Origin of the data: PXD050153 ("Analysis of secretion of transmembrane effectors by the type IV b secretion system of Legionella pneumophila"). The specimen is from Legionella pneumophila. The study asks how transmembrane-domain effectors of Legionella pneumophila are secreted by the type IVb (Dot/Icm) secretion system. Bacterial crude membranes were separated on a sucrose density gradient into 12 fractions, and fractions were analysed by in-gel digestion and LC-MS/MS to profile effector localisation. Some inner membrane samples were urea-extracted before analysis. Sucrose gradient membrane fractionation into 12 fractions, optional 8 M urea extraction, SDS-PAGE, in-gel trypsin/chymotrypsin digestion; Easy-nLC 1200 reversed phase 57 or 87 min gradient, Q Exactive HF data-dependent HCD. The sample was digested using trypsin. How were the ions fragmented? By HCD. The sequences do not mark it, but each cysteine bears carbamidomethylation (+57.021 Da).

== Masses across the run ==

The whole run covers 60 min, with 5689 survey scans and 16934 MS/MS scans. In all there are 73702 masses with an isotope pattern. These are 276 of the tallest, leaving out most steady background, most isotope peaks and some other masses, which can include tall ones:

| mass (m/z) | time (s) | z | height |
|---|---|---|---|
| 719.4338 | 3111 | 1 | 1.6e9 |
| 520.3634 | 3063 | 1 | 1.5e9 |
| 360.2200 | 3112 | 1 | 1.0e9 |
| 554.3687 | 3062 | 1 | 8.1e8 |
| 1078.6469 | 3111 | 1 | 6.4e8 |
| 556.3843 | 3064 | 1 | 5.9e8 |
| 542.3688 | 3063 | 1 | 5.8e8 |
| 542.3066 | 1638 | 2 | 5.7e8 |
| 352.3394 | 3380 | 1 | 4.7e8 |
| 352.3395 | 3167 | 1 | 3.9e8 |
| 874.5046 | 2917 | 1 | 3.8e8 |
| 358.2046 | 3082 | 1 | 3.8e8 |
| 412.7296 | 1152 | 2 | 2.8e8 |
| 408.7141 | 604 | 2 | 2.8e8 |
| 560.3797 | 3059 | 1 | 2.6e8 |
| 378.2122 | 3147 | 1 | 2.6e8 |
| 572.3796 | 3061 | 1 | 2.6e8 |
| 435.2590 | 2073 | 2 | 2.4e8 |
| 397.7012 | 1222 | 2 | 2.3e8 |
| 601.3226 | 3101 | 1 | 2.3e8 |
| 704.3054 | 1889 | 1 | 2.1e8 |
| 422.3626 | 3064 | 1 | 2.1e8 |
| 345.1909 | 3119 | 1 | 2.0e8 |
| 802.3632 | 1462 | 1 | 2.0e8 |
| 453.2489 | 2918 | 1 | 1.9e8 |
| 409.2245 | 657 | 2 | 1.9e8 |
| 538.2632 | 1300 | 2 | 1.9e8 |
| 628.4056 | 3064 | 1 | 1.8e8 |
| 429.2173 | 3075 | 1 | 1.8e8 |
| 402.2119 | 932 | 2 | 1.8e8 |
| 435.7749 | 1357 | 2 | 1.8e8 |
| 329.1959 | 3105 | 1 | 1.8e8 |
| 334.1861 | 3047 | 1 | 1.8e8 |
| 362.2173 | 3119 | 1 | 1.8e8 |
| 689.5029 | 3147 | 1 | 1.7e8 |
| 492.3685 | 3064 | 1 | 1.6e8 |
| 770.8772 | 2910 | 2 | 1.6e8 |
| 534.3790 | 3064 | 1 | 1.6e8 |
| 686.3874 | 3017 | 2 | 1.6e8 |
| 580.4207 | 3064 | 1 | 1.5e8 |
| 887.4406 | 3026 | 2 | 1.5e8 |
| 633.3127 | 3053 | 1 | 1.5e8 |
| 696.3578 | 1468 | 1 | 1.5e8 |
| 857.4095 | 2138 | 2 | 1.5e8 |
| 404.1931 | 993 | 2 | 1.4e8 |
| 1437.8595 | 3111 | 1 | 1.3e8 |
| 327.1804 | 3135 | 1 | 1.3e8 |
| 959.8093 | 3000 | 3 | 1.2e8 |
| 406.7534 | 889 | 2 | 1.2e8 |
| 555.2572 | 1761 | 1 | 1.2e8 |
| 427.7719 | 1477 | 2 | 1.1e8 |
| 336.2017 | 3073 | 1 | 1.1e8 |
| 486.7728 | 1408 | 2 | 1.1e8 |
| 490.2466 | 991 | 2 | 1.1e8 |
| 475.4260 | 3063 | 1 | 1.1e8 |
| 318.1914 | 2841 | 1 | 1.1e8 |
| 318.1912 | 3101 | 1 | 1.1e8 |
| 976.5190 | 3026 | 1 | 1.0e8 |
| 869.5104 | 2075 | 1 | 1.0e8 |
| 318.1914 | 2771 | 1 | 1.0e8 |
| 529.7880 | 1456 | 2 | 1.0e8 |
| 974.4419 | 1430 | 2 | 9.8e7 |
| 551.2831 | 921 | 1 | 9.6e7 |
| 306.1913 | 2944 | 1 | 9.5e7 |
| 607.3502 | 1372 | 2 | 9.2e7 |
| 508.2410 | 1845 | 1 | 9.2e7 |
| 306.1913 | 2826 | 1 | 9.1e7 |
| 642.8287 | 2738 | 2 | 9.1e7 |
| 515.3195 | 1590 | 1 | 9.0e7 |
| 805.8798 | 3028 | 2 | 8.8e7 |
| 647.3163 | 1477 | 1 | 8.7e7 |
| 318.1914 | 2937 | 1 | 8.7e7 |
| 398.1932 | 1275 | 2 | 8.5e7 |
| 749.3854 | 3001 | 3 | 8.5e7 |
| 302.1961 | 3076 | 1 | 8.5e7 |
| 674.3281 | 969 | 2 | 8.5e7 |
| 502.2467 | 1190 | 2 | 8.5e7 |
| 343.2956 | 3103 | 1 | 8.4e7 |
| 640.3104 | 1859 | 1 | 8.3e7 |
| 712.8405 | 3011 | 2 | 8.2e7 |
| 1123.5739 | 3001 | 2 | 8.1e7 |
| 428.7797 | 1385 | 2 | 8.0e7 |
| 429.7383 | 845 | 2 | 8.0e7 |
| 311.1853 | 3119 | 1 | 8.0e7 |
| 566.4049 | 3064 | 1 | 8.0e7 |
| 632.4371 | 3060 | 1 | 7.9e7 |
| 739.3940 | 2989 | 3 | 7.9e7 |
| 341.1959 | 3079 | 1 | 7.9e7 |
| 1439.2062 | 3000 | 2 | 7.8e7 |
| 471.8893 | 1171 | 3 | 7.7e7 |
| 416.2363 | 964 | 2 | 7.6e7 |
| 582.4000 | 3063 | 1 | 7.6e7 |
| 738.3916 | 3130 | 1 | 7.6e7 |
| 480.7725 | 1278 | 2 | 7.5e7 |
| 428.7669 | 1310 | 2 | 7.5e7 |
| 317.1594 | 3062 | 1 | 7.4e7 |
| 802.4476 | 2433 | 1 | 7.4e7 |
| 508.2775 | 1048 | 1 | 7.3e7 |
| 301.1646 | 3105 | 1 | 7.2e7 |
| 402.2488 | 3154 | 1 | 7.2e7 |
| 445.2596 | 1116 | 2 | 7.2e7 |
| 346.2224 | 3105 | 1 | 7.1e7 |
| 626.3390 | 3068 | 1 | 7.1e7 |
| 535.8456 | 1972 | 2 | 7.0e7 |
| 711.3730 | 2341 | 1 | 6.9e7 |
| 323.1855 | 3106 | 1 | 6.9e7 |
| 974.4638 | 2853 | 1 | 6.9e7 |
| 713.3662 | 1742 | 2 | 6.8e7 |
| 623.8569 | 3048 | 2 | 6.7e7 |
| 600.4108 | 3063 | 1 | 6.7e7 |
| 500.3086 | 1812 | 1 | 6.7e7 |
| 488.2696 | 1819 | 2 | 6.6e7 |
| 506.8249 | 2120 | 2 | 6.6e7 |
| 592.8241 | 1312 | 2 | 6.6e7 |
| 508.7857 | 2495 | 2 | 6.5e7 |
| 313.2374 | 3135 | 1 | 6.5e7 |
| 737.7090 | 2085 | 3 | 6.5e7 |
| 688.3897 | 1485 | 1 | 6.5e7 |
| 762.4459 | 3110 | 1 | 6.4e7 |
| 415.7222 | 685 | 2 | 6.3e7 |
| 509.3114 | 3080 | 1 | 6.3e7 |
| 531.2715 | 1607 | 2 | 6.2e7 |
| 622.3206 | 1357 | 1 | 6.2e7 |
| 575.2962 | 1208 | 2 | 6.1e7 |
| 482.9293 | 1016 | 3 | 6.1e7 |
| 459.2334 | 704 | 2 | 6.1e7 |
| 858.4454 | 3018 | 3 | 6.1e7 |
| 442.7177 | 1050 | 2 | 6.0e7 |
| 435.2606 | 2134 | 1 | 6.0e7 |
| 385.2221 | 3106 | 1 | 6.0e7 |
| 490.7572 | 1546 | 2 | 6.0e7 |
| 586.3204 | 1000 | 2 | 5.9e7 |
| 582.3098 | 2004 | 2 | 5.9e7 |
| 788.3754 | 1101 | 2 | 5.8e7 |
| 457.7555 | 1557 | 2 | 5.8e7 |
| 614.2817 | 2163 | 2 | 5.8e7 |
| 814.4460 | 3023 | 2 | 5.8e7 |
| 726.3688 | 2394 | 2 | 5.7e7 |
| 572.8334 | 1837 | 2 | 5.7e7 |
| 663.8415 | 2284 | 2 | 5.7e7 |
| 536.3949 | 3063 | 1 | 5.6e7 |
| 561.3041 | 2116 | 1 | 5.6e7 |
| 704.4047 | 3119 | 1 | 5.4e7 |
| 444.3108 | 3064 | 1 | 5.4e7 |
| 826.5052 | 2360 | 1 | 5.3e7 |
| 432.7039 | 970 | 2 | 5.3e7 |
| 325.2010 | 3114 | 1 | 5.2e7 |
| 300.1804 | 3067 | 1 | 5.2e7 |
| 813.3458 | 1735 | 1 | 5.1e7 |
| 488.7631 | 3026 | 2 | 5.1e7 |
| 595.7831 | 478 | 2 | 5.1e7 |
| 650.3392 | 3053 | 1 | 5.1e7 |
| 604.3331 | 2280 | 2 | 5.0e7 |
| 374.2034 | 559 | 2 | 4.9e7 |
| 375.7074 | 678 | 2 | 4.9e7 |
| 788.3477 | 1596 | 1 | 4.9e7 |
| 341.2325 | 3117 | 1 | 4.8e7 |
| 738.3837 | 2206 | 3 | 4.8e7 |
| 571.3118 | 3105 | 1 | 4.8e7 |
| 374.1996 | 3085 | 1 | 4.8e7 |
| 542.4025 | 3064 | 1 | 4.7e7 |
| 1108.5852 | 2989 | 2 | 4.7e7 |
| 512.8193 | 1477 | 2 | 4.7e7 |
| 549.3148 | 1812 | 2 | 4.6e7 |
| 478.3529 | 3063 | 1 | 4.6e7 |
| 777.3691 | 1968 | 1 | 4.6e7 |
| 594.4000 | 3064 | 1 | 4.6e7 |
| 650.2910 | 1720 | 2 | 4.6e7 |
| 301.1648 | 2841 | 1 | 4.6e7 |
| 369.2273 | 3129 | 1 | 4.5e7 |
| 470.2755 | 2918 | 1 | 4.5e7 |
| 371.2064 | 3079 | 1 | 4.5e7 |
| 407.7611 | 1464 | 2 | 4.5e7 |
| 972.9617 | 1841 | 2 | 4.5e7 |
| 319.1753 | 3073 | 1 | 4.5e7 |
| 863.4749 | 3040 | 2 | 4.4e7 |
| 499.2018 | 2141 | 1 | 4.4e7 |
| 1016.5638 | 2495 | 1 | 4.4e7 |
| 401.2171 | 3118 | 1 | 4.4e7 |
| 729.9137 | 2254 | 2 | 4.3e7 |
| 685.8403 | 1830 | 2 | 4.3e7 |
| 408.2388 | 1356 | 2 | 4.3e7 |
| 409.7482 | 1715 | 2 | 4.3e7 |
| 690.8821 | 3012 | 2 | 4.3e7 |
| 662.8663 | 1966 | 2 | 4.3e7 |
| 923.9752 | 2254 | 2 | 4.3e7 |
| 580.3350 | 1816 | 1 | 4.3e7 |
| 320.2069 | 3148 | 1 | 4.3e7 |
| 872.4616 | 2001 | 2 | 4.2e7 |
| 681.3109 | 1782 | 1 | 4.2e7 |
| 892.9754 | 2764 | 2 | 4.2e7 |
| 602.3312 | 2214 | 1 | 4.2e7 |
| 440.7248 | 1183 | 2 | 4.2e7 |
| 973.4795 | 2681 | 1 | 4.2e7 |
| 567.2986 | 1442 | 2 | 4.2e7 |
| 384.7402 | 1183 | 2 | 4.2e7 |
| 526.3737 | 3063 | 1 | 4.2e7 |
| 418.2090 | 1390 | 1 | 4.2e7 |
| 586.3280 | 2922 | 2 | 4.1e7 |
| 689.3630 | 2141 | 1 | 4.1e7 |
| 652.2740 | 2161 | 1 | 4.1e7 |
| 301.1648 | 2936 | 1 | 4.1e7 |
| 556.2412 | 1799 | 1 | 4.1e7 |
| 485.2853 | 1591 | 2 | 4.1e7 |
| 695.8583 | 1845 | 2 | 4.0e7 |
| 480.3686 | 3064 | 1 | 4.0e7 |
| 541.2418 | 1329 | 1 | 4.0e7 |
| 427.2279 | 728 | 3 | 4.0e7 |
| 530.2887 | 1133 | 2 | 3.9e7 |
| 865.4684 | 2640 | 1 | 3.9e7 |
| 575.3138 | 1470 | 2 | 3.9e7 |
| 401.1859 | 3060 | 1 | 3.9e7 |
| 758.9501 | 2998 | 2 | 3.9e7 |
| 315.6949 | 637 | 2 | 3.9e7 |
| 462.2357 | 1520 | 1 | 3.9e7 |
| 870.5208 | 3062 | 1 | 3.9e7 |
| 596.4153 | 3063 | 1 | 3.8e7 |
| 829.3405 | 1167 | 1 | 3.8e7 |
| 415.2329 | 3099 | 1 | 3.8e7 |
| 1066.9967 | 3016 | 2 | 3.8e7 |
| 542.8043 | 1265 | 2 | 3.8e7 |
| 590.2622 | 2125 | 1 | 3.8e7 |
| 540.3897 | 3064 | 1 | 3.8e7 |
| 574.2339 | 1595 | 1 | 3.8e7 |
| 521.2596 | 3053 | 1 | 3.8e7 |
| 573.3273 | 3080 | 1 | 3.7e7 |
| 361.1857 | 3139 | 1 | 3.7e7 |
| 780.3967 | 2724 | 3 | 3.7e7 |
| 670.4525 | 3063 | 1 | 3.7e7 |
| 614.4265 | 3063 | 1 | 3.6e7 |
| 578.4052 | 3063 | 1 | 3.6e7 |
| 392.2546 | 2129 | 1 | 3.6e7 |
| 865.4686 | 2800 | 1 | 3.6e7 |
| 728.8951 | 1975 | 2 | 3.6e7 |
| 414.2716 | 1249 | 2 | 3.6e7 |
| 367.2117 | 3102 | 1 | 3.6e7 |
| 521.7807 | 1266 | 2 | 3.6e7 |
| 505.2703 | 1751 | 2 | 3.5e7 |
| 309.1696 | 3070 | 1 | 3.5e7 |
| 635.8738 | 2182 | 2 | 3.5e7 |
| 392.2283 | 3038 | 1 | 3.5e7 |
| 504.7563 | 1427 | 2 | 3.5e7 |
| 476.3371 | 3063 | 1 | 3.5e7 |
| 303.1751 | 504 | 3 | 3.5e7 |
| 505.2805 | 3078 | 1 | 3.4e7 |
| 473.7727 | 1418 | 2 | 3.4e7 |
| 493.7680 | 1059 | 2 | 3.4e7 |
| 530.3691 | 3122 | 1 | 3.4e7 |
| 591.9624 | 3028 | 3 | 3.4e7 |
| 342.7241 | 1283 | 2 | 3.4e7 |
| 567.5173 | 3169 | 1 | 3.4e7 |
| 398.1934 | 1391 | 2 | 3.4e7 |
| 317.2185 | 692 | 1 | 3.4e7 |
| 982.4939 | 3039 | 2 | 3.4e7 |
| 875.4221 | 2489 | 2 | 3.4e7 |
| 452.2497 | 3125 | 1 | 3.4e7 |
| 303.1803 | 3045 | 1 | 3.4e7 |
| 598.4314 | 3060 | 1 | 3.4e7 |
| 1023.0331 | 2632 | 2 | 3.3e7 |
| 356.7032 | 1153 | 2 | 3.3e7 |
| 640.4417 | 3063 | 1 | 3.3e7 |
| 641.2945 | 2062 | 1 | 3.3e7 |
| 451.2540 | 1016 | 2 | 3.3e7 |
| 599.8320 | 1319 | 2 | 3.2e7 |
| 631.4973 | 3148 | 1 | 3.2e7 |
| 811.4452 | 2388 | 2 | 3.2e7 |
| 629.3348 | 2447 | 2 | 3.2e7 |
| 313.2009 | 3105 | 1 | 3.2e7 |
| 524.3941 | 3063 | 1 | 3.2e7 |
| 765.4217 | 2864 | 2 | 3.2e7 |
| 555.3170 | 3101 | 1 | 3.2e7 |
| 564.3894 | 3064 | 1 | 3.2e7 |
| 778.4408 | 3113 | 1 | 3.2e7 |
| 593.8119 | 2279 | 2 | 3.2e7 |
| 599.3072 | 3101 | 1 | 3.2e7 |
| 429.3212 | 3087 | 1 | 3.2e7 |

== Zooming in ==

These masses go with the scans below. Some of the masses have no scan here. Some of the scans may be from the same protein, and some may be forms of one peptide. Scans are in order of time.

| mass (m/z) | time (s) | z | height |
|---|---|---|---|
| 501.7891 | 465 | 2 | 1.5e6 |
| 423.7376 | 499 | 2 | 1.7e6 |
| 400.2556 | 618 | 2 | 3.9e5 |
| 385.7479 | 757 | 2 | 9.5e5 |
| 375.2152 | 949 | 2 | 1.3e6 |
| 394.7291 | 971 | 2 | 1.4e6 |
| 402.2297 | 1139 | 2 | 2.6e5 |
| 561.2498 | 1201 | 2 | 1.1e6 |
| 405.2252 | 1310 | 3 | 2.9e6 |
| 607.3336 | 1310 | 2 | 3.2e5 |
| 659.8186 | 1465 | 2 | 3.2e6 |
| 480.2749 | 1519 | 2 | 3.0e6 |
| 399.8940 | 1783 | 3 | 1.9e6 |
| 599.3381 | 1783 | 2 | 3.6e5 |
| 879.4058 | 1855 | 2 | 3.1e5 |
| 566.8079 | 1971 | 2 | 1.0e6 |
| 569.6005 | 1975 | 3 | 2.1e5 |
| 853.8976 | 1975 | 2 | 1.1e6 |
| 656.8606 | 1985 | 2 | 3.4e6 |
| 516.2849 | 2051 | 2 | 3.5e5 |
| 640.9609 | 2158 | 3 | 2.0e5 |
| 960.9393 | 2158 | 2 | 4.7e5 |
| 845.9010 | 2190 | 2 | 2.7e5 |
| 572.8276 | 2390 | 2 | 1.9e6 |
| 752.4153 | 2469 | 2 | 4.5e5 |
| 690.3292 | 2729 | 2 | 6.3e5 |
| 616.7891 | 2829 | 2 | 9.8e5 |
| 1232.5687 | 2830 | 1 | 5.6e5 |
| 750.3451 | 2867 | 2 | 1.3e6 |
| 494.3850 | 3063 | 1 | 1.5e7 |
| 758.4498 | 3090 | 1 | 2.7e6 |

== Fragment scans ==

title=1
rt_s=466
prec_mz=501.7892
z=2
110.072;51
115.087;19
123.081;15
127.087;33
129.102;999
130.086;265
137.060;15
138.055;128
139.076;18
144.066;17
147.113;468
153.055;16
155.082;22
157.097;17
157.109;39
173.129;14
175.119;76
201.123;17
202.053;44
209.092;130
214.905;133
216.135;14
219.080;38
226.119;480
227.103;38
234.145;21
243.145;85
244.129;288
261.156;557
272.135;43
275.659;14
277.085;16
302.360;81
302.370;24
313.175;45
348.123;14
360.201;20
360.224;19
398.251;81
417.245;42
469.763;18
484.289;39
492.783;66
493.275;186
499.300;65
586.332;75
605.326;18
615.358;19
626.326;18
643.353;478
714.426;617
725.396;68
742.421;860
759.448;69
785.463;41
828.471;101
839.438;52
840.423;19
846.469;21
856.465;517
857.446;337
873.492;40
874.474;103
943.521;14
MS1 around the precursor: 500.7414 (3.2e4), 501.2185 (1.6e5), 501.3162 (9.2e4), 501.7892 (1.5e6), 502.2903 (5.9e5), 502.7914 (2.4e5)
Match: RLQTSGVNK (very strong)
From: S49 family peptidase (sppA, A0A378K8U2)
Peak identities: 129.102: y1-18; 130.086: y1-17; 147.113: y1; 157.097: internal-GV; 243.145: y2-18; 244.129: y2-17; 261.156: y2; 313.175: b6-18(2+); 360.224: y3; 398.251: b3; 417.245: y4; 492.783: precursor-18(2+); 493.275: precursor-17(2+); 499.300: b4; 586.332: b5; 605.326: y6; 615.358: a6; 626.326: b6-17; 643.353: b6; 714.426: a7; 725.396: b7-17; 742.421: b7; 828.471: a8; 839.438: b8-17; 846.469: y8; 856.465: b8

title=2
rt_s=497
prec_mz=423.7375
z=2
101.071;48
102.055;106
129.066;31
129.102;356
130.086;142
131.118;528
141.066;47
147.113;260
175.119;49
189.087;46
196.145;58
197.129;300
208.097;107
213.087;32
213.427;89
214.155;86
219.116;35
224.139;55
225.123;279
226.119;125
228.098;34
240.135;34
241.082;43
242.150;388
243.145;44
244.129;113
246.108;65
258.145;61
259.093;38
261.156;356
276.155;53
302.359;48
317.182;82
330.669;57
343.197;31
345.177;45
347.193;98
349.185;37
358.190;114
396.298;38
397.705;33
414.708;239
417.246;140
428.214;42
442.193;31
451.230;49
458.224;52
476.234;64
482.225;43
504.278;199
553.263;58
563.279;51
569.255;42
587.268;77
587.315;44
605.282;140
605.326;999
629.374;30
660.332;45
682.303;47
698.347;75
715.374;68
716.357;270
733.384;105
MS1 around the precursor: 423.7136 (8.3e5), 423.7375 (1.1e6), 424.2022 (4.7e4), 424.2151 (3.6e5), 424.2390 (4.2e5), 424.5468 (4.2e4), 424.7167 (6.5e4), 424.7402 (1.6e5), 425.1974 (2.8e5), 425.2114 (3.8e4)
Compared with scan 1, the neutral mass is about 156.10 Da lighter. Shared peaks include that scan's y1, y2, y4 and y6. Shifted by that mass: scan 1's b3 to 242.150 (b2 here), b4 to 343.197 (b3 here).
Match: LQTSGVNK (very strong)
From: S49 family peptidase (sppA, A0A378K8U2)
Peak identities: 101.071: imm Q; 129.102: y1-18; 130.086: y1-17; 147.113: y1; 189.087: internal-TS; 214.155: a2; 224.139: b2-18; 225.123: b2-17; 228.098: internal-TSG-18; 242.150: b2; 243.145: y2-18; 244.129: y2-17; 246.108: internal-TSG; 261.156: y2; 343.197: b3; 345.177: internal-TSGV; 358.190: y7-18(2+); 417.246: y4; 504.278: y5; 587.315: y6-18; 605.326: y6; 715.374: y7-18; 716.357: y7-17; 733.384: y7

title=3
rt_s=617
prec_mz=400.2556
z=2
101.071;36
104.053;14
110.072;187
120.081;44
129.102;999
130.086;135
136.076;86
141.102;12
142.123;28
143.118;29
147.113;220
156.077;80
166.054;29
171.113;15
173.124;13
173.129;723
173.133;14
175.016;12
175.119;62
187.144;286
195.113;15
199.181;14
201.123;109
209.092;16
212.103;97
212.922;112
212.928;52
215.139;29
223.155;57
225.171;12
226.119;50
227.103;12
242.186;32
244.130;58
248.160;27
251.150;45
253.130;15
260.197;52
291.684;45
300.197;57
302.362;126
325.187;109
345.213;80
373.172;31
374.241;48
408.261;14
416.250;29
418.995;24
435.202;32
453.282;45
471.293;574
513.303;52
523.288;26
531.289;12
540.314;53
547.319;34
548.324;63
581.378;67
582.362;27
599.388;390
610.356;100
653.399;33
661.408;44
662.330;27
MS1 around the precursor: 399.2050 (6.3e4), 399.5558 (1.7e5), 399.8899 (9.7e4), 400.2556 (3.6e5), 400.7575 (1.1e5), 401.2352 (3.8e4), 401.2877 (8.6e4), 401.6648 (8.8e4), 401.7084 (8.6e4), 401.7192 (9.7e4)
Match: SLKPNIK (weak); SIKPNIK (weak)
From: S49 family peptidase (sppA, A0A378K8U2)
Peak identities, assuming the first: 129.102: y1-18; 130.086: y1-17; 147.113: y1; 173.129: a2; 201.123: b2; 212.103: internal-PN; 242.186: y2-18; 260.197: y2; 291.684: y5-17(2+); 300.197: y5(2+); 325.187: internal-PNI; 374.241: y3; 408.261: b4-18; 453.282: y4-18; 471.293: y4; 523.288: b5-17; 540.314: b5; 582.362: y5-17; 599.388: y5; 653.399: b6

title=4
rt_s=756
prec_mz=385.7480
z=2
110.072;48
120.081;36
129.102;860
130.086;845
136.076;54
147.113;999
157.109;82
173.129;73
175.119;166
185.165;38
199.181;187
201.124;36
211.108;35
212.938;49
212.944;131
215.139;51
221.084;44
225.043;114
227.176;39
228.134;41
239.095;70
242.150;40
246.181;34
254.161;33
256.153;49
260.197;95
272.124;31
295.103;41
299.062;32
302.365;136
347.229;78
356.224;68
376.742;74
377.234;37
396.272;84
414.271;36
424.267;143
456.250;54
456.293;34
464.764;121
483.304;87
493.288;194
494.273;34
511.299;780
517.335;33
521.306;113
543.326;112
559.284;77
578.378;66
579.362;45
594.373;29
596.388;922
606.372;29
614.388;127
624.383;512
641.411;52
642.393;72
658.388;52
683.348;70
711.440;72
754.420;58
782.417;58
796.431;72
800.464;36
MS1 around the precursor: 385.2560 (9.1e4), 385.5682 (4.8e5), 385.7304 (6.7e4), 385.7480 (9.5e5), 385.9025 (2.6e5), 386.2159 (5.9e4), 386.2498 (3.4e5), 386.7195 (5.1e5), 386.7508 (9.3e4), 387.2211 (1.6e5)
Match: RPGISIK (very strong)
From: Bifunctional protein PutA (putA, Q5ZUU6)
Peak identities: 129.102: y1-18; 130.086: y1-17; 147.113: y1; 173.129: internal-IS-28; 201.124: internal-IS; 254.161: b2; 256.153: b5(2+); 260.197: y2; 347.229: y3; 376.742: precursor-18(2+); 377.234: precursor-17(2+); 396.272: a4; 424.267: b4; 483.304: a5; 493.288: b5-18; 494.273: b5-17; 511.299: b5; 517.335: y5; 596.388: a6; 606.372: b6-18; 614.388: y6; 624.383: b6

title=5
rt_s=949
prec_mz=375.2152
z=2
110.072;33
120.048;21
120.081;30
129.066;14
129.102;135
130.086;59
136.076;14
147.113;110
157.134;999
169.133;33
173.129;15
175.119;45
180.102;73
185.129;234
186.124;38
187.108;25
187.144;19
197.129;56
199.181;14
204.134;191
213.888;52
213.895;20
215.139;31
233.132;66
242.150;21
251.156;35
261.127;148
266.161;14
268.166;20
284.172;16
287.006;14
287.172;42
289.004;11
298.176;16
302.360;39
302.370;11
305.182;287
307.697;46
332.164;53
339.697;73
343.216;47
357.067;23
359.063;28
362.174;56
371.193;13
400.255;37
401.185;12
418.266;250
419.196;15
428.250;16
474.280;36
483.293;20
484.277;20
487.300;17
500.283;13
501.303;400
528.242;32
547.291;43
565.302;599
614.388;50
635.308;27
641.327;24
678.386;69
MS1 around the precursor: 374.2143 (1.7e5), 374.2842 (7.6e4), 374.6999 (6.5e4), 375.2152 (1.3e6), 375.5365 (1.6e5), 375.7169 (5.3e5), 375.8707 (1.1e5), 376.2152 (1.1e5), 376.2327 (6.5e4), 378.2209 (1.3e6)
Match: ALM[+15.9949]LTGK (very strong)
From: Bifunctional protein PutA (putA, Q5ZUU6)
Peak identities: 129.102: y1-18; 130.086: y1-17; 147.113: y1; 157.134: a2; 185.129: b2; 186.124: y2-18; 187.108: y2-17; 187.144: internal-LT-28; 197.129: internal-LT-18; 204.134: y2; 215.139: internal-LT; 233.132: internal-LM[+15.9949]-28; 261.127: internal-LM[+15.9949]; 268.166: b3-64; 287.172: y3-18; 305.182: y3; 307.697: y6-64(2+); 332.164: b3; 339.697: y6(2+); 343.216: precursor-64(2+); 362.174: internal-M[+15.9949]LT; 400.255: y4-18; 418.266: y4; 419.196: internal-M[+15.9949]LTG; 501.303: y5-64; 547.291: y5-18; 565.302: y5; 614.388: y6-64; 678.386: y6

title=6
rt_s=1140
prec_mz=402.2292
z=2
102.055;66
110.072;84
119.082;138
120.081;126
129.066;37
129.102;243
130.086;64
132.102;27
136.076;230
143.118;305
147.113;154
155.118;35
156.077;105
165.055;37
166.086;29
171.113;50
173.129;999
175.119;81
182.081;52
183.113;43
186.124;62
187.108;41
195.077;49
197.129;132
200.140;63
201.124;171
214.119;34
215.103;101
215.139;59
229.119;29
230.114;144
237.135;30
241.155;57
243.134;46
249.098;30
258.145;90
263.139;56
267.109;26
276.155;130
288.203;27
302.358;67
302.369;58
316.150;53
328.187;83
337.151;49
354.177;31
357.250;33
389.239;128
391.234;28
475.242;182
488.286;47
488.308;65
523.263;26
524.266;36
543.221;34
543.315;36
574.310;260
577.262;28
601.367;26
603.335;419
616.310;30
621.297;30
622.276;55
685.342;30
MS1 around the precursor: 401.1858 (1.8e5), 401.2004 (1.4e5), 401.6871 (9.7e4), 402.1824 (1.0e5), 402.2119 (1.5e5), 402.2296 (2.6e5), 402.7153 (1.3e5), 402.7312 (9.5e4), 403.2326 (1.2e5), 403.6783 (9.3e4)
Match: SLDVIEK (very strong)
From: Bifunctional protein PutA (putA, Q5ZUU6)
Peak identities: 102.055: imm E; 129.102: y1-18; 130.086: y1-17; 147.113: y1; 173.129: a2; 183.113: b2-18; 201.124: b2; 258.145: y2-18; 276.155: y2; 316.150: b3; 328.187: internal-LDV; 389.239: y3; 488.308: y4; 603.335: y5

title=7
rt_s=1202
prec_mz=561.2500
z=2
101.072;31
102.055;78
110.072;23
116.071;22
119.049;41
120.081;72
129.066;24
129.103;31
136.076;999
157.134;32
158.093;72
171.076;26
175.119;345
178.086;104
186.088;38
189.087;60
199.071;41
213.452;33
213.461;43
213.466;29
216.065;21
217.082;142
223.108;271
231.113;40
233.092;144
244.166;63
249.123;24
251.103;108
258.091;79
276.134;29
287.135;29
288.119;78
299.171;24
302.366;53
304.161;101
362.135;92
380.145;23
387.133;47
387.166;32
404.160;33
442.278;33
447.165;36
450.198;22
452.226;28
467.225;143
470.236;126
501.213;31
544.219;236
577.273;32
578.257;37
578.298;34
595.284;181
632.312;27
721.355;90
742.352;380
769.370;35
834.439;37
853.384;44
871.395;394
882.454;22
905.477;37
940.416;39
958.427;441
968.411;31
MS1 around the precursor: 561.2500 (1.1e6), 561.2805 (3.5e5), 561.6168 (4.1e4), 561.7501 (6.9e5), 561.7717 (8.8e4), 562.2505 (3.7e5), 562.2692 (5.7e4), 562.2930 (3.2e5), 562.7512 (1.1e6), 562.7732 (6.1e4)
Match: YSEFQYER (very strong)
From: Bifunctional protein PutA (putA, Q5ZUU6)
Peak identities: 101.072: imm Q; 102.055: imm E; 120.081: imm F; 136.076: imm Y; 158.093: y1-17; 175.119: y1; 189.087: internal-SE-28; 199.071: internal-SE-18; 217.082: internal-SE; 223.108: a2; 233.092: b2-18; 251.103: b2; 276.134: internal-FQ; 287.135: y2-17; 304.161: y2; 362.135: b3-18; 380.145: b3; 450.198: y3-17; 467.225: y3; 577.273: y4-18; 578.257: y4-17; 595.284: y4; 742.352: y5; 853.384: y6-18; 871.395: y6; 940.416: y7-18; 958.427: y7
Probable co-eluting peptide: NAISDNAIIHGSAQNR, charge 3, m/z 560.95; its peaks: 186.088: b2; 299.171: b3; 632.312: y6; 769.370: y7; 882.454: y8

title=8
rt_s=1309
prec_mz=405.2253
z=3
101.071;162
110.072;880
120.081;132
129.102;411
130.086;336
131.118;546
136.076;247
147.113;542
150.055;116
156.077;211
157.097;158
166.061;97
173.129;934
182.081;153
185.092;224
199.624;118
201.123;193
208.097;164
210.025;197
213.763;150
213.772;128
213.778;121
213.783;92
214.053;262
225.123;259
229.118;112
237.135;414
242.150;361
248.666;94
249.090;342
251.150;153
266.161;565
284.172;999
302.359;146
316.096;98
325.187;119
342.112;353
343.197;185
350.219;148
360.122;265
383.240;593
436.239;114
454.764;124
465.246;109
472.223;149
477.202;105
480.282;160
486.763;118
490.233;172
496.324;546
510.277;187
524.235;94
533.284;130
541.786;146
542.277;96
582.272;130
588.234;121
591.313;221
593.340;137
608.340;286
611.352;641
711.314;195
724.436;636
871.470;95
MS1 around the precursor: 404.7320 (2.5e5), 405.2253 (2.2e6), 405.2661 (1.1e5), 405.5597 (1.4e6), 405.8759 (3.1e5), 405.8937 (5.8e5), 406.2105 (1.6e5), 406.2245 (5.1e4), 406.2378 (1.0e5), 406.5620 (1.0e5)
Match: LQTM[+15.9949]LDIVHK (very strong)
From: S49 family peptidase (sppA, A0A378K8U2)
Peak identities: 101.071: imm Q; 110.072: imm H; 129.102: y1-18; 130.086: y1-17; 147.113: y1; 201.123: internal-LD-28; 225.123: b2-17; 229.118: internal-LD; 237.135: internal-VH; 242.150: b2; 248.666: y4(2+); 249.090: internal-TM[+15.9949]; 266.161: y2-18; 284.172: y2; 325.187: b3-18; 343.197: b3; 350.219: internal-IVH; 383.240: y3; 436.239: y7(2+); 454.764: y8-64(2+); 465.246: internal-DIVH; 472.223: b4-18; 477.202: internal-TM[+15.9949]LD; 486.763: y8(2+); 490.233: b4; 496.324: y4; 541.786: y9-18(2+); 542.277: y9-17(2+); 593.340: y5-18; 611.352: y5; 724.436: y6; 871.470: y7

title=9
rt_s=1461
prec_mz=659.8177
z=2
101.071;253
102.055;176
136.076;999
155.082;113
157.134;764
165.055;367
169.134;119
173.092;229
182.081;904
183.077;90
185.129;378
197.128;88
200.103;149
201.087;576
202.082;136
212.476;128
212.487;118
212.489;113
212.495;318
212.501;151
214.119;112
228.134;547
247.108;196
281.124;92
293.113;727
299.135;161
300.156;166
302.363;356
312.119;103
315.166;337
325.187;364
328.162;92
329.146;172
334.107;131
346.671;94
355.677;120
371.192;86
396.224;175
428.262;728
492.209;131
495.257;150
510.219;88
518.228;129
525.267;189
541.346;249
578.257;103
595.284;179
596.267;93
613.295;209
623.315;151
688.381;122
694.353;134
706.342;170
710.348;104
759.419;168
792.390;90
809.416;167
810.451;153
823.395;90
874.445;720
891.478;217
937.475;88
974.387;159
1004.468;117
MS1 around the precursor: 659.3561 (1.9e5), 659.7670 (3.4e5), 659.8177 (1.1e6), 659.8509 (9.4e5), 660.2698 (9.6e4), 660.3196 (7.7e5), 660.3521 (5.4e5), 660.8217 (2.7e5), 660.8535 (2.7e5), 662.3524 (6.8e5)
Match: INSPGGSPVQAEY (very strong)
From: S49 family peptidase (sppA, A0A378K8U2)
Peak identities: 101.071: imm Q; 102.055: imm E; 136.076: imm Y; 182.081: y1; 202.082: internal-GGS; 228.134: b2; 281.124: internal-NSP-18; 293.113: y2-18; 299.135: internal-NSP; 315.166: b3; 325.187: internal-PVQ; 329.146: internal-QAE; 396.224: internal-PVQA; 492.209: y4-18; 495.257: internal-PGGSPV; 510.219: y4; 525.267: internal-PVQAE; 595.284: b7-18; 596.267: b7-17; 613.295: b7; 706.342: y6; 710.348: b8; 792.390: b9-17; 809.416: b9; 937.475: b10; 1004.468: y10

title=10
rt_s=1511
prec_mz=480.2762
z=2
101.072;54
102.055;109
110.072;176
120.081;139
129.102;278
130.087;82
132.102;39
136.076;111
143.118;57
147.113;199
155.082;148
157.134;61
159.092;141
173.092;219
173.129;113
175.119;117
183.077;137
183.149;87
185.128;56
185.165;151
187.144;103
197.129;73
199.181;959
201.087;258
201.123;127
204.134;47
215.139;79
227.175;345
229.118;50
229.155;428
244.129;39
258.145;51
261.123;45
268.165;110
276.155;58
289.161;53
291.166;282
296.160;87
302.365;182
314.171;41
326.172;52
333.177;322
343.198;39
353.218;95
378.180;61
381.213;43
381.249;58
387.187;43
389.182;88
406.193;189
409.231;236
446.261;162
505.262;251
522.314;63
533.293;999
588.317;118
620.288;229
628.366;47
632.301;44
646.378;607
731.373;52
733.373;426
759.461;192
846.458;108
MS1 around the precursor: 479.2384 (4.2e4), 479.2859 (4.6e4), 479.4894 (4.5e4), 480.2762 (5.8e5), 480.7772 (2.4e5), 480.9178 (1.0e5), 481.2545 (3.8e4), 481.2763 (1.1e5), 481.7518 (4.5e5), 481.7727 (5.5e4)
Match: EAIISIGEK (very strong)
From: Bifunctional protein PutA (putA, Q5ZUU6)
Peak identities: 102.055: a1; 129.102: y1-18; 130.087: y1-17; 147.113: y1; 173.092: a2; 183.077: b2-18; 201.087: b2; 258.145: y2-18; 276.155: y2; 296.160: b3-18; 314.171: b3; 333.177: y3; 387.187: internal-SIGE; 446.261: y4; 533.293: y5; 628.366: y6-18; 646.378: y6; 759.461: y7

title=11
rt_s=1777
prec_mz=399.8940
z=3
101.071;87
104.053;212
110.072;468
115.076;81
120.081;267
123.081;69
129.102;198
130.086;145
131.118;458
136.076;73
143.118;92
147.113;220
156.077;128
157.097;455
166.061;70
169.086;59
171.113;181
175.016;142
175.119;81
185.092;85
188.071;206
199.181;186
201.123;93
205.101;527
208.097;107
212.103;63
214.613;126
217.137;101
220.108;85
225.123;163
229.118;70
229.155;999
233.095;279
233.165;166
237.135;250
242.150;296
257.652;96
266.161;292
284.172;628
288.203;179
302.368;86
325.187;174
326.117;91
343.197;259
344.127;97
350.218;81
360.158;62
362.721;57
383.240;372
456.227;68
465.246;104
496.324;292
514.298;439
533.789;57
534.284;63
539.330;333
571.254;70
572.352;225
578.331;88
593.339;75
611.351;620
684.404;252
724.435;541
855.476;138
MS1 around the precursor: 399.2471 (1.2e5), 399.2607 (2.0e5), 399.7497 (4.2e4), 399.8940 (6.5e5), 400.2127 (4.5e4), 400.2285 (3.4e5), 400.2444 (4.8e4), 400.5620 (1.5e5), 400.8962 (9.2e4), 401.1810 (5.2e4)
Against scan 8, this peptide measures about 15.99 Da lighter. The peaks in common include scan 8's b2, b3, y1, y2, y3, y4, y5 and y6. Shifted by that mass: that scan's y7 to 855.476.
Match: LQTMLDIVHK (very strong)
From: S49 family peptidase (sppA, A0A378K8U2)
Peak identities: 101.071: imm Q; 104.053: imm M; 110.072: imm H; 129.102: y1-18; 130.086: y1-17; 147.113: y1; 225.123: b2-17; 242.150: b2; 266.161: y2-18; 284.172: y2; 325.187: b3-18; 343.197: b3; 350.218: internal-IVH; 360.158: internal-MLD; 362.721: y6(2+); 383.240: y3; 456.227: b4-18; 465.246: internal-DIVH; 496.324: y4; 533.789: y9-18(2+); 534.284: y9-17(2+); 593.339: y5-18; 611.351: y5; 724.435: y6; 855.476: y7

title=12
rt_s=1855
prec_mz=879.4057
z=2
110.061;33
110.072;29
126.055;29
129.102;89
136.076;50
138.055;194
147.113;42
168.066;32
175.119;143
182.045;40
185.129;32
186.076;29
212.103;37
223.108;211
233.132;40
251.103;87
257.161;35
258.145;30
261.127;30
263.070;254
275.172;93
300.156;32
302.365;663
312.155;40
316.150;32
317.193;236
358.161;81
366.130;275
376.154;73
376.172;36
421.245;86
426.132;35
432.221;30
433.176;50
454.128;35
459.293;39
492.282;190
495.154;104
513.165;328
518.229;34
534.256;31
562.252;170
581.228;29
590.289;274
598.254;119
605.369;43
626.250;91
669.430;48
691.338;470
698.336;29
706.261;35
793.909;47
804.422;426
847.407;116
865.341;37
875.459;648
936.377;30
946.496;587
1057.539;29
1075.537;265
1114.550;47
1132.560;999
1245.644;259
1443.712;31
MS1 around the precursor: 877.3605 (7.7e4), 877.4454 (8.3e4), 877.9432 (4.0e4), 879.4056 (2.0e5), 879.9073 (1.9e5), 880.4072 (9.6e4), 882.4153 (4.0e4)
Match: SYDM[+15.9949]LGEAALTSADAAR (very strong)
From: Bifunctional protein PutA (putA, Q5ZUU6)
Peak identities: 136.076: imm Y; 175.119: y1; 185.129: internal-AL; 223.108: a2; 233.132: internal-M[+15.9949]L-28; 251.103: b2; 261.127: internal-M[+15.9949]L; 263.070: internal-DM[+15.9949]; 300.156: internal-LGE; 317.193: y3; 366.130: b3; 376.154: internal-DM[+15.9949]L; 426.132: internal-YDM[+15.9949]; 432.221: y4; 433.176: internal-DM[+15.9949]LG; 495.154: b4-18; 513.165: b4; 562.252: b5-64; 590.289: y6; 598.254: a5; 626.250: b5; 691.338: y7; 804.422: y8; 847.407: precursor-64(2+); 865.341: b8-18; 875.459: y9; 936.377: b9-18; 946.496: y10; 1075.537: y11; 1114.550: y12-18; 1132.560: y12; 1245.644: y13; 1443.712: y15-64

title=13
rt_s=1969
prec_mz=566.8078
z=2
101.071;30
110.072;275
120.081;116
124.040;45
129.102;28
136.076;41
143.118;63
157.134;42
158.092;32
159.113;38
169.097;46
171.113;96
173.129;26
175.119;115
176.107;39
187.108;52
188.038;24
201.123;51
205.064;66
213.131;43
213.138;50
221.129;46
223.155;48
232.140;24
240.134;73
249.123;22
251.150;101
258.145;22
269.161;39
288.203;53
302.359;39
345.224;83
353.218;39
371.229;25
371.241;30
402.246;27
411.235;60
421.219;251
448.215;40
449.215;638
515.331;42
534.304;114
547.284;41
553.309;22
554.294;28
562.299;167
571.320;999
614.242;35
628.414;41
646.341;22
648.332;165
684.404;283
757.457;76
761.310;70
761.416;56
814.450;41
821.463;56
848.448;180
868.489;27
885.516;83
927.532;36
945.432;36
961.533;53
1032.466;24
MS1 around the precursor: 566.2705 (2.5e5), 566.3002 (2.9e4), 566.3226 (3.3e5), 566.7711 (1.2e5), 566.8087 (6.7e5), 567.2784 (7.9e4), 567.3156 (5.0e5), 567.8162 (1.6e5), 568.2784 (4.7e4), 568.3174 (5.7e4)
Match: [-17.0265]-QSIHLPEGLR (very strong)
From: Bifunctional protein PutA (putA, Q5ZUU6)
Peak identities: 101.071: imm Q; 110.072: imm H; 143.118: internal-GL-28; 158.092: y1-17; 171.113: internal-GL; 173.129: internal-SI-28; 175.119: y1; 201.123: internal-SI; 223.155: internal-IH-28; 251.150: internal-IH; 288.203: y2; 345.224: y3; 411.235: y7(2+); 421.219: a4; 449.215: b4; 534.304: a5; 553.309: y5-18; 554.294: y5-17; 562.299: b5; 571.320: y5; 684.404: y6; 821.463: y7

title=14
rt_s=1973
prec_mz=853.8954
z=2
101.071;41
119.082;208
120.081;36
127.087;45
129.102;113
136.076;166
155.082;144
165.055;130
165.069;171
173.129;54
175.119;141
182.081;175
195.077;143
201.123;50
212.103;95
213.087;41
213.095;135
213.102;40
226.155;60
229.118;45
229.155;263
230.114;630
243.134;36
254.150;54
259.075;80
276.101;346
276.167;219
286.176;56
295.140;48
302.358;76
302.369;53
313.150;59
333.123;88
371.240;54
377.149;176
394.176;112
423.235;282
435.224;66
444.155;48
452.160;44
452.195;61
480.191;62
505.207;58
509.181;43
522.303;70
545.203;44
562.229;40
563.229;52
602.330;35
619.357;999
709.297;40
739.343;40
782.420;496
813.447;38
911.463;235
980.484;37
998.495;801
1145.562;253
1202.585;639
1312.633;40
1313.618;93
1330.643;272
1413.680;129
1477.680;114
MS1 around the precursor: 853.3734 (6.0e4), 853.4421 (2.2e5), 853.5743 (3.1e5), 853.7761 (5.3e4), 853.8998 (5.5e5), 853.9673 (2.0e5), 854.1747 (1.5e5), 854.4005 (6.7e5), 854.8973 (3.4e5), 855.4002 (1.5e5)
Match: TQM[+15.9949]QGFSEYPVFTR (very strong)
From: Bifunctional protein PutA (putA, Q5ZUU6)
Peak identities: 101.071: imm Q; 120.081: imm F; 136.076: imm Y; 175.119: y1; 212.103: b2-18; 213.087: b2-17; 230.114: b2; 276.101: internal-QM[+15.9949]; 276.167: y2; 313.150: b3-64; 333.123: internal-M[+15.9949]QG; 377.149: b3; 423.235: y3; 480.191: internal-M[+15.9949]QGF; 505.207: b4; 522.303: y4; 545.203: b5-17; 562.229: b5; 602.330: y5-17; 619.357: y5; 709.297: b6; 739.343: y12(2+); 782.420: y6; 911.463: y7; 980.484: y8-18; 998.495: y8; 1145.562: y9; 1202.585: y10; 1312.633: y11-18; 1313.618: y11-17; 1330.643: y11; 1413.680: y12-64; 1477.680: y12

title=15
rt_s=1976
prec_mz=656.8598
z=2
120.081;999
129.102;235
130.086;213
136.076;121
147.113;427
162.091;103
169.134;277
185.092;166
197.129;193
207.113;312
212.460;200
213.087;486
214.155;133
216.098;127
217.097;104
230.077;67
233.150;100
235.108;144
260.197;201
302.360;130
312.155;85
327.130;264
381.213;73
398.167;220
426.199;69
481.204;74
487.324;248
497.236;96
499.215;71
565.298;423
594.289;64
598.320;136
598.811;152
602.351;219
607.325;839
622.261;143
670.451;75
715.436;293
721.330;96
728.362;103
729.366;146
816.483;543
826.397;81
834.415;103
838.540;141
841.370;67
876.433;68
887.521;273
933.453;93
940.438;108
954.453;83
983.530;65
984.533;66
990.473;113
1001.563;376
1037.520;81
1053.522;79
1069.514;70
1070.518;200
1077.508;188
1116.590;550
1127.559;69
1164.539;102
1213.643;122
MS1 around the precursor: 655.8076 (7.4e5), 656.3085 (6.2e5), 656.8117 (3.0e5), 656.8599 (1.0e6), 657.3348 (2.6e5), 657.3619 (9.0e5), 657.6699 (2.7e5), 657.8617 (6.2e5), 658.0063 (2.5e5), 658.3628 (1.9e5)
Match: VPDNATIDNLIK (very strong)
From: Bifunctional protein PutA (putA, Q5ZUU6)
Peak identities: 129.102: y1-18; 130.086: y1-17; 147.113: y1; 169.134: a2; 185.092: internal-PD-28; 197.129: b2; 213.087: internal-PD; 230.077: internal-DN; 260.197: y2; 312.155: b3; 327.130: internal-PDN; 398.167: internal-PDNA; 426.199: b4; 487.324: y4; 497.236: b5; 499.215: internal-PDNAT; 598.320: y11-18(2+); 598.811: y11-17(2+); 602.351: y5; 607.325: y11(2+); 715.436: y6; 816.483: y7; 826.397: b8; 887.521: y8; 940.438: b9; 984.533: y9-17; 1001.563: y9; 1053.522: b10; 1116.590: y10; 1213.643: y11

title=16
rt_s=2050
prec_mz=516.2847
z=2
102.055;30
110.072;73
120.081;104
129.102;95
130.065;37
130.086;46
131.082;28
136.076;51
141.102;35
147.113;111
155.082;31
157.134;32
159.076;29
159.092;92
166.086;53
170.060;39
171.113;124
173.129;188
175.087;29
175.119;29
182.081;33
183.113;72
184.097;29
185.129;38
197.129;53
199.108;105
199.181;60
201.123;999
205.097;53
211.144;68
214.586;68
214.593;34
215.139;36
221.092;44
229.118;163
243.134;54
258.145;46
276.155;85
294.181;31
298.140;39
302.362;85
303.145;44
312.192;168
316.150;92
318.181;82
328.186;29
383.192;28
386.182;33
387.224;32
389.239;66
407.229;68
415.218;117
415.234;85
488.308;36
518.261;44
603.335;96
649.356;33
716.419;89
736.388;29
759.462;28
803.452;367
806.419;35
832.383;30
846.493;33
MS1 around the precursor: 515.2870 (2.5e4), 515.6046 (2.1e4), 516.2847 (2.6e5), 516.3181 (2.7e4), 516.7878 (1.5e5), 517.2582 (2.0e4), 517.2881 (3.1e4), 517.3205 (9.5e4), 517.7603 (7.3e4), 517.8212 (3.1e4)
Relative to scan 6, this peptide measures about 228.11 Da heavier. Recurring here: scan 6's y1, y2, y3, y4 and y5.
Match: DLSLDVIEK (very strong)
From: Bifunctional protein PutA (putA, Q5ZUU6)
Peak identities: 102.055: imm E; 129.102: y1-18; 130.086: y1-17; 147.113: y1; 201.123: a2; 215.139: internal-IE-28; 229.118: b2; 243.134: internal-IE; 258.145: y2-18; 276.155: y2; 298.140: b3-18; 316.150: b3; 328.186: internal-LDV; 389.239: y3; 415.218: internal-SLDV; 488.308: y4; 603.335: y5; 716.419: y6; 803.452: y7

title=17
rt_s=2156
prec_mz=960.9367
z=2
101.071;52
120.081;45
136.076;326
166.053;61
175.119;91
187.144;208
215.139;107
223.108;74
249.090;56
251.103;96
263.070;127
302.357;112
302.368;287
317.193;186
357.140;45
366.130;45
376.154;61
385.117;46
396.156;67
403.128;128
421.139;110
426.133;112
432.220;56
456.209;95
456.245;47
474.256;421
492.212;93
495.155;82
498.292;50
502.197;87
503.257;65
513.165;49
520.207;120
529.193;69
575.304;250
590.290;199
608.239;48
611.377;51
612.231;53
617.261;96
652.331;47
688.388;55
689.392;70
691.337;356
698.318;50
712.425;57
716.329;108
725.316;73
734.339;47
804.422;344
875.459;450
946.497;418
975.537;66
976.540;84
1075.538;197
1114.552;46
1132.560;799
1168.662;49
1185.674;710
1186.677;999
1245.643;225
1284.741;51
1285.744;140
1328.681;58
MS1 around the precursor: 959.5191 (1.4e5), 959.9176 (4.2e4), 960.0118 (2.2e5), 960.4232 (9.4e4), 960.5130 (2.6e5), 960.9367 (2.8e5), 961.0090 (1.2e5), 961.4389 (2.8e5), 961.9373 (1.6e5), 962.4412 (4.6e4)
Compared with scan 12, this peptide measures about 163.06 Da heavier. Recurring here: that scan's y6, y7, y8, y9, y10, y11, y12 and y13. Moved by the same mass: scan 12's b3 to 529.193 (b4 here).
Match: YSYDM[+15.9949]LGEAALTSADAAR (very strong)
From: Bifunctional protein PutA (putA, Q5ZUU6)
Peak identities: 136.076: imm Y; 175.119: y1; 187.144: internal-LT-28; 215.139: internal-LT; 223.108: a2; 251.103: b2; 263.070: internal-DM[+15.9949]; 317.193: y3; 366.130: internal-SYD; 376.154: internal-DM[+15.9949]L; 396.156: b3-18; 426.133: internal-YDM[+15.9949]; 432.220: y4; 503.257: y5; 513.165: internal-SYDM[+15.9949]; 529.193: b4; 590.290: y6; 612.231: b5-64; 691.337: y7; 725.316: b6-64; 804.422: y8; 875.459: y9; 946.497: y10; 1075.538: y11; 1114.552: y12-18; 1132.560: y12; 1245.643: y13; 1328.681: y14-64

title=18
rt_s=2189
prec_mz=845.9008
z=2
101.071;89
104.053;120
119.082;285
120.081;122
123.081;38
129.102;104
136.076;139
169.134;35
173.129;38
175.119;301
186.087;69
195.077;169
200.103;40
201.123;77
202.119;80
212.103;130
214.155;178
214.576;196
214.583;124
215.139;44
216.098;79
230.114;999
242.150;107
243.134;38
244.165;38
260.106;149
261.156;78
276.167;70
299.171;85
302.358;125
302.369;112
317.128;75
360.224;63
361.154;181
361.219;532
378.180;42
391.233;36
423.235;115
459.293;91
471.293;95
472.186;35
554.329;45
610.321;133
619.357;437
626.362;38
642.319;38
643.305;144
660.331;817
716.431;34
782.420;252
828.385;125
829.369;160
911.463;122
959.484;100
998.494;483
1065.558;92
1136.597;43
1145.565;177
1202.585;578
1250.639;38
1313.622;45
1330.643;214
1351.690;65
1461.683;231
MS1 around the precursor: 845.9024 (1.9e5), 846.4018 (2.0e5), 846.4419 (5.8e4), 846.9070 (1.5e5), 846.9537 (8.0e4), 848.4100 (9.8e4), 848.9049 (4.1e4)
Compared with scan 14, this peptide measures about 15.99 Da lighter. The peaks in common include that scan's y3, y5, y6, y7, y8, y9, y10 and y11. Moved by the same mass: that scan's b3 to 361.154, y12 to 1461.683.
Match: TQMQGFSEYPVFTR (very strong)
From: Bifunctional protein PutA (putA, Q5ZUU6)
Peak identities: 101.071: imm Q; 104.053: imm M; 120.081: imm F; 136.076: imm Y; 175.119: y1; 186.087: internal-QG; 202.119: a2; 212.103: b2-18; 230.114: b2; 260.106: internal-QM; 276.167: y2; 317.128: internal-MQG; 361.154: b3; 423.235: y3; 472.186: b4-17; 619.357: y5; 782.420: y6; 911.463: y7; 998.494: y8; 1145.565: y9; 1202.585: y10; 1313.622: y11-17; 1330.643: y11; 1461.683: y12

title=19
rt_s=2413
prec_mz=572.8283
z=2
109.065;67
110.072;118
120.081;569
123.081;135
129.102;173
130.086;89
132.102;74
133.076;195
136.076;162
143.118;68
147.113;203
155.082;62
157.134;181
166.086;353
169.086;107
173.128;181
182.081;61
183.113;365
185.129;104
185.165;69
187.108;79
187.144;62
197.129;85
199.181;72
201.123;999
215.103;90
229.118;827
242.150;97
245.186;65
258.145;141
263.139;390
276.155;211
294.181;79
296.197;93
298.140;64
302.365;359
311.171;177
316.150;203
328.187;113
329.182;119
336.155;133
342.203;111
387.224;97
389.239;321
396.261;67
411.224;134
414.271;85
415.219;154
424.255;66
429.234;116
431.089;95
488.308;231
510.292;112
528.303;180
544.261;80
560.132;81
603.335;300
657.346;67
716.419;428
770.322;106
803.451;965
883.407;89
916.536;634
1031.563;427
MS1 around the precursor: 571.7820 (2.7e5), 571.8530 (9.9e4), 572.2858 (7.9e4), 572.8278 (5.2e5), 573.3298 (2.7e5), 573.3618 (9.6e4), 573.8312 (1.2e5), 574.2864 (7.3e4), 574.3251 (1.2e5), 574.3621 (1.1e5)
Against scan 16, the neutral mass is about 113.09 Da heavier. Shared peaks include scan 16's y1, y2, y3, y4, y5, y6 and y7. Shifted by that mass: scan 16's b2 to 342.203 (b3 here), b3 to 429.234 (b4 here).
Match: LDLSLDVIEK (very strong)
From: Bifunctional protein PutA (putA, Q5ZUU6)
Peak identities: 129.102: y1-18; 130.086: y1-17; 147.113: y1; 187.108: internal-DV-28; 201.123: a2; 215.103: internal-DV; 229.118: b2; 258.145: y2-18; 276.155: y2; 298.140: internal-DLS-18; 316.150: internal-DLS; 328.187: internal-LDV; 342.203: b3; 389.239: y3; 411.224: b4-18; 415.219: internal-SLDV; 429.234: b4; 488.308: y4; 603.335: y5; 657.346: b6; 716.419: y6; 803.451: y7; 916.536: y8; 1031.563: y9

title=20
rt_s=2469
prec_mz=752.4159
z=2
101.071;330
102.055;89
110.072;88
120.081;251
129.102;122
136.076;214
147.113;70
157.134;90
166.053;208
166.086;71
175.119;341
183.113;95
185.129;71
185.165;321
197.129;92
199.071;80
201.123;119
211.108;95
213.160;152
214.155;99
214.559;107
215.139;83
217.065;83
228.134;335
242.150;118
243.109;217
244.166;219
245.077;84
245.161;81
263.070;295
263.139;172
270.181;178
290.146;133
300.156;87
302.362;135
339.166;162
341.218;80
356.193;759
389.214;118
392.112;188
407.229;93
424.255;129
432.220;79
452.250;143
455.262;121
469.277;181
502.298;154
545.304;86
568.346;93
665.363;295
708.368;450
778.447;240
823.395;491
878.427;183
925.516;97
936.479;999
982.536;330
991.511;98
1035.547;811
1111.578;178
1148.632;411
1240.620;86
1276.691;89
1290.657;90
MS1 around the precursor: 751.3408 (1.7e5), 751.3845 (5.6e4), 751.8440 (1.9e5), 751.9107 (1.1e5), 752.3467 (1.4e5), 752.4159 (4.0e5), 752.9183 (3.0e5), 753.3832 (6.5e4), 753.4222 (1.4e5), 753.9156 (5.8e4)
Match: LNQLVIDYLQER (very strong)
From: S49 family peptidase (sppA, A0A378K8U2)
Peak identities: 101.071: imm Q; 102.055: imm E; 136.076: imm Y; 175.119: y1; 185.165: internal-LV-28; 211.108: b2-17; 213.160: internal-LV; 214.155: internal-QL-28; 228.134: b2; 242.150: internal-QL; 243.109: internal-NQ; 339.166: b3-17; 341.218: internal-QLV; 356.193: b3; 432.220: y3; 452.250: b4-17; 455.262: internal-NQLV; 469.277: b4; 545.304: y4; 568.346: b5; 708.368: y5; 778.447: b7-18; 823.395: y6; 936.479: y7; 1035.547: y8; 1148.632: y9; 1276.691: y10

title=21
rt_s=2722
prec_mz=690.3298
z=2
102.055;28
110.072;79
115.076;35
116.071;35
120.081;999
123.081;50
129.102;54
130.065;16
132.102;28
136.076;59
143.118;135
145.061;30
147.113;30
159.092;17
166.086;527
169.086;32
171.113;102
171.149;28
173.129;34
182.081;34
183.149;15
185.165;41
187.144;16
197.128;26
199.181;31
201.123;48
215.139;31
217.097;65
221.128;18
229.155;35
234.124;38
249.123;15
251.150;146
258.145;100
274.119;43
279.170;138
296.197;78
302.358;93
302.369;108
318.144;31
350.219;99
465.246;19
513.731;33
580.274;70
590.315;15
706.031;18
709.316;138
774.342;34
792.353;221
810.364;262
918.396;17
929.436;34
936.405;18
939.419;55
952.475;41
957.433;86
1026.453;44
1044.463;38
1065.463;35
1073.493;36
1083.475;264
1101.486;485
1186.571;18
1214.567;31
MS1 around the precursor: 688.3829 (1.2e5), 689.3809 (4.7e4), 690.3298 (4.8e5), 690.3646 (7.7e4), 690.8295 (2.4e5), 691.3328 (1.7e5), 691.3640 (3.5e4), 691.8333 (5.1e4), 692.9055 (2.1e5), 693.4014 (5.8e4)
Match: LHVDDETFSGLF (very strong)
From: S49 family peptidase (sppA, A0A378K8U2)
Peak identities: 102.055: imm E; 110.072: imm H; 120.081: imm F; 143.118: internal-GL-28; 145.061: internal-SG; 166.086: y1; 171.113: internal-GL; 221.128: internal-TF-28; 249.123: internal-TF; 251.150: b2; 258.145: internal-SGL; 279.170: y2; 350.219: b3; 465.246: b4; 513.731: b9-18(2+); 580.274: b5; 709.316: b6; 792.353: b7-18; 810.364: b7; 929.436: a8; 939.419: b8-18; 957.433: b8; 1026.453: b9-18; 1044.463: b9; 1073.493: a10; 1083.475: b10-18; 1101.486: b10; 1186.571: a11; 1214.567: b11

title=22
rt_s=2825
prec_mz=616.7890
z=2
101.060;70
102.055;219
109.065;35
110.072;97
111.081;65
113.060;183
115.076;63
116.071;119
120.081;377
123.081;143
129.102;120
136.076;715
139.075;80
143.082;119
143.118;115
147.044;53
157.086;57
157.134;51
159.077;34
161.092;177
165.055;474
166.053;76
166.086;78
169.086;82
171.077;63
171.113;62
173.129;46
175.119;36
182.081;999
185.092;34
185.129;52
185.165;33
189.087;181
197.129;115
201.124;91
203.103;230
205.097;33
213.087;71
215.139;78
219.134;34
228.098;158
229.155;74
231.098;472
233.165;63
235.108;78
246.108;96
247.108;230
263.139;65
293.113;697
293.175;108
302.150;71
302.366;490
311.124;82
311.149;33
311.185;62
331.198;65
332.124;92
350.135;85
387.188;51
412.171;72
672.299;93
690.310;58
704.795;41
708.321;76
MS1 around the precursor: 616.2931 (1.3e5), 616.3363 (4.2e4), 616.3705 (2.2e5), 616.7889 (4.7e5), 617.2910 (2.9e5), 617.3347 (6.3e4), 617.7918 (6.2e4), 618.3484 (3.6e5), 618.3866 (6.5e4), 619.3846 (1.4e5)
Match: STGIDSFLTEY (very strong)
From: Bifunctional protein PutA (putA, Q5ZUU6)
Peak identities: 102.055: imm E; 120.081: imm F; 136.076: imm Y; 143.118: internal-GI-28; 159.077: internal-TG; 161.092: a2; 171.077: b2-18; 171.113: internal-GI; 182.081: y1; 189.087: b2; 197.129: internal-LT-18; 203.103: internal-TE-28; 213.087: internal-TE-18; 215.139: internal-LT; 228.098: b3-18; 231.098: internal-TE; 235.108: internal-SF; 246.108: b3; 293.113: y2-18; 311.124: y2; 332.124: internal-DSF-18; 350.135: internal-DSF; 387.188: internal-TGID; 412.171: y3; 690.310: b7-18; 708.321: b7

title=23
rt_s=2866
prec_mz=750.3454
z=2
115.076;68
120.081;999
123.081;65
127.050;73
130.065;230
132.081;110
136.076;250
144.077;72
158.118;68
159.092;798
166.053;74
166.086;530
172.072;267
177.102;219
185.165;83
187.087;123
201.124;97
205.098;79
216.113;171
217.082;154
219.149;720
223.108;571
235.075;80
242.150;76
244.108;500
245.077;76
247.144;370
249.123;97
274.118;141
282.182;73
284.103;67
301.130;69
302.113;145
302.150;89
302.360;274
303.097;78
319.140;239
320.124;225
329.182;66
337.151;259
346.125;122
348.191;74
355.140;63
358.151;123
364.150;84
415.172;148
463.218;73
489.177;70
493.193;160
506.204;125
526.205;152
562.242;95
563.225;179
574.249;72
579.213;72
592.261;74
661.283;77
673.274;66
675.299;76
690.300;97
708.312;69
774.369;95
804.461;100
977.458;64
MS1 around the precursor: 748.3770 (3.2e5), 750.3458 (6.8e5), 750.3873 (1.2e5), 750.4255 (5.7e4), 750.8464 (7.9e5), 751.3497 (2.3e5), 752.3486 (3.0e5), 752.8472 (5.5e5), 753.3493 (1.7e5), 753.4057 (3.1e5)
Match: VFTDESLQGWNGF (very strong)
From: Bifunctional protein PutA (putA, Q5ZUU6)
Peak identities: 120.081: imm F; 144.077: internal-NG-28; 159.092: imm W; 166.086: y1; 172.072: internal-NG; 201.124: internal-SL; 205.098: y2-18; 216.113: internal-GW-28; 217.082: internal-TD; 219.149: a2; 223.108: y2; 242.150: internal-LQ; 244.108: internal-GW; 245.077: internal-DE; 247.144: b2; 249.123: internal-FT; 301.130: internal-WN; 319.140: y3-18; 320.124: y3-17; 329.182: internal-SLQ; 337.151: y3; 346.125: internal-TDE; 348.191: b3; 358.151: internal-GWN; 364.150: internal-FTD; 415.172: internal-GWNG; 463.218: b4; 493.193: internal-FTDE; 506.204: y4-17; 563.225: y5-17; 574.249: b5-18; 592.261: b5; 661.283: b6-18; 708.312: y6; 774.369: b7-18; 977.458: b9

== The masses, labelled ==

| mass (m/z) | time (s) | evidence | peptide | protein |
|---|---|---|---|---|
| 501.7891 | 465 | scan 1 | RLQTSGVNK | sppA |
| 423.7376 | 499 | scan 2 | LQTSGVNK | sppA |
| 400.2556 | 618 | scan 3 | SLKPNIK (I or L uncertain) | sppA |
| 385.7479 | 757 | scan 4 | RPGISIK | putA |
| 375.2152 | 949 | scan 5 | ALM[+15.9949]LTGK | putA |
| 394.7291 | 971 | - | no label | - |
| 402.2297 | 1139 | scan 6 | SLDVIEK | putA |
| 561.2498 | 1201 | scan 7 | YSEFQYER | putA |
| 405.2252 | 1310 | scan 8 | LQTM[+15.9949]LDIVHK | sppA |
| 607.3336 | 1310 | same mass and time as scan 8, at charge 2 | LQTM[+15.9949]LDIVHK | sppA |
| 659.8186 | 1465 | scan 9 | INSPGGSPVQAEY | sppA |
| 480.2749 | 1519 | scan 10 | EAIISIGEK | putA |
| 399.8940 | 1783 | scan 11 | LQTMLDIVHK | sppA |
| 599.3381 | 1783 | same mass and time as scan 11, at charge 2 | LQTMLDIVHK | sppA |
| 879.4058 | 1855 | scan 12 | SYDM[+15.9949]LGEAALTSADAAR | putA |
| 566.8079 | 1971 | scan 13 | [-17.0265]-QSIHLPEGLR | putA |
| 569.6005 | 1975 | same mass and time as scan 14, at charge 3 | TQM[+15.9949]QGFSEYPVFTR | putA |
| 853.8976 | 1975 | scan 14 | TQM[+15.9949]QGFSEYPVFTR | putA |
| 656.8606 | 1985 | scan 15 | VPDNATIDNLIK | putA |
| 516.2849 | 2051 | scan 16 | DLSLDVIEK | putA |
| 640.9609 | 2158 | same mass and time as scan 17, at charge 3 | YSYDM[+15.9949]LGEAALTSADAAR | putA |
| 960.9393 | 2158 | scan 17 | YSYDM[+15.9949]LGEAALTSADAAR | putA |
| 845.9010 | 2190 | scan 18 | TQMQGFSEYPVFTR | putA |
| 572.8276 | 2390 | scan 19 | LDLSLDVIEK | putA |
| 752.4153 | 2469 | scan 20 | LNQLVIDYLQER | sppA |
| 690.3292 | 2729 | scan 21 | LHVDDETFSGLF | sppA |
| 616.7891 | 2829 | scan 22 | STGIDSFLTEY | putA |
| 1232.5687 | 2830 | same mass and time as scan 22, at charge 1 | STGIDSFLTEY | putA |
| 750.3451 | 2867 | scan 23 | VFTDESLQGWNGF | putA |
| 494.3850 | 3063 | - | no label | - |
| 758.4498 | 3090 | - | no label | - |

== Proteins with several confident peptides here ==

- Scans 1, 2, 3, 8, 9, 11, 20 and 21: 7 peptides of S49 family peptidase (sppA, A0A378K8U2). These scans cover residues 17-28, 109-121, 131-137, 192-200, 217-226 and 240-251 of its 318 residues.
- Scans 4, 5, 6, 7, 10, 12, 13, 14, 15, 16, 17, 18, 19, 22 and 23: 14 peptides of Bifunctional protein PutA (putA, Q5ZUU6). These scans cover residues 9-18, 68-78, 98-109, 135-141, 206-223, 230-238, 248-254, 262-269, 302-324 and 370-383 of its 1054 residues.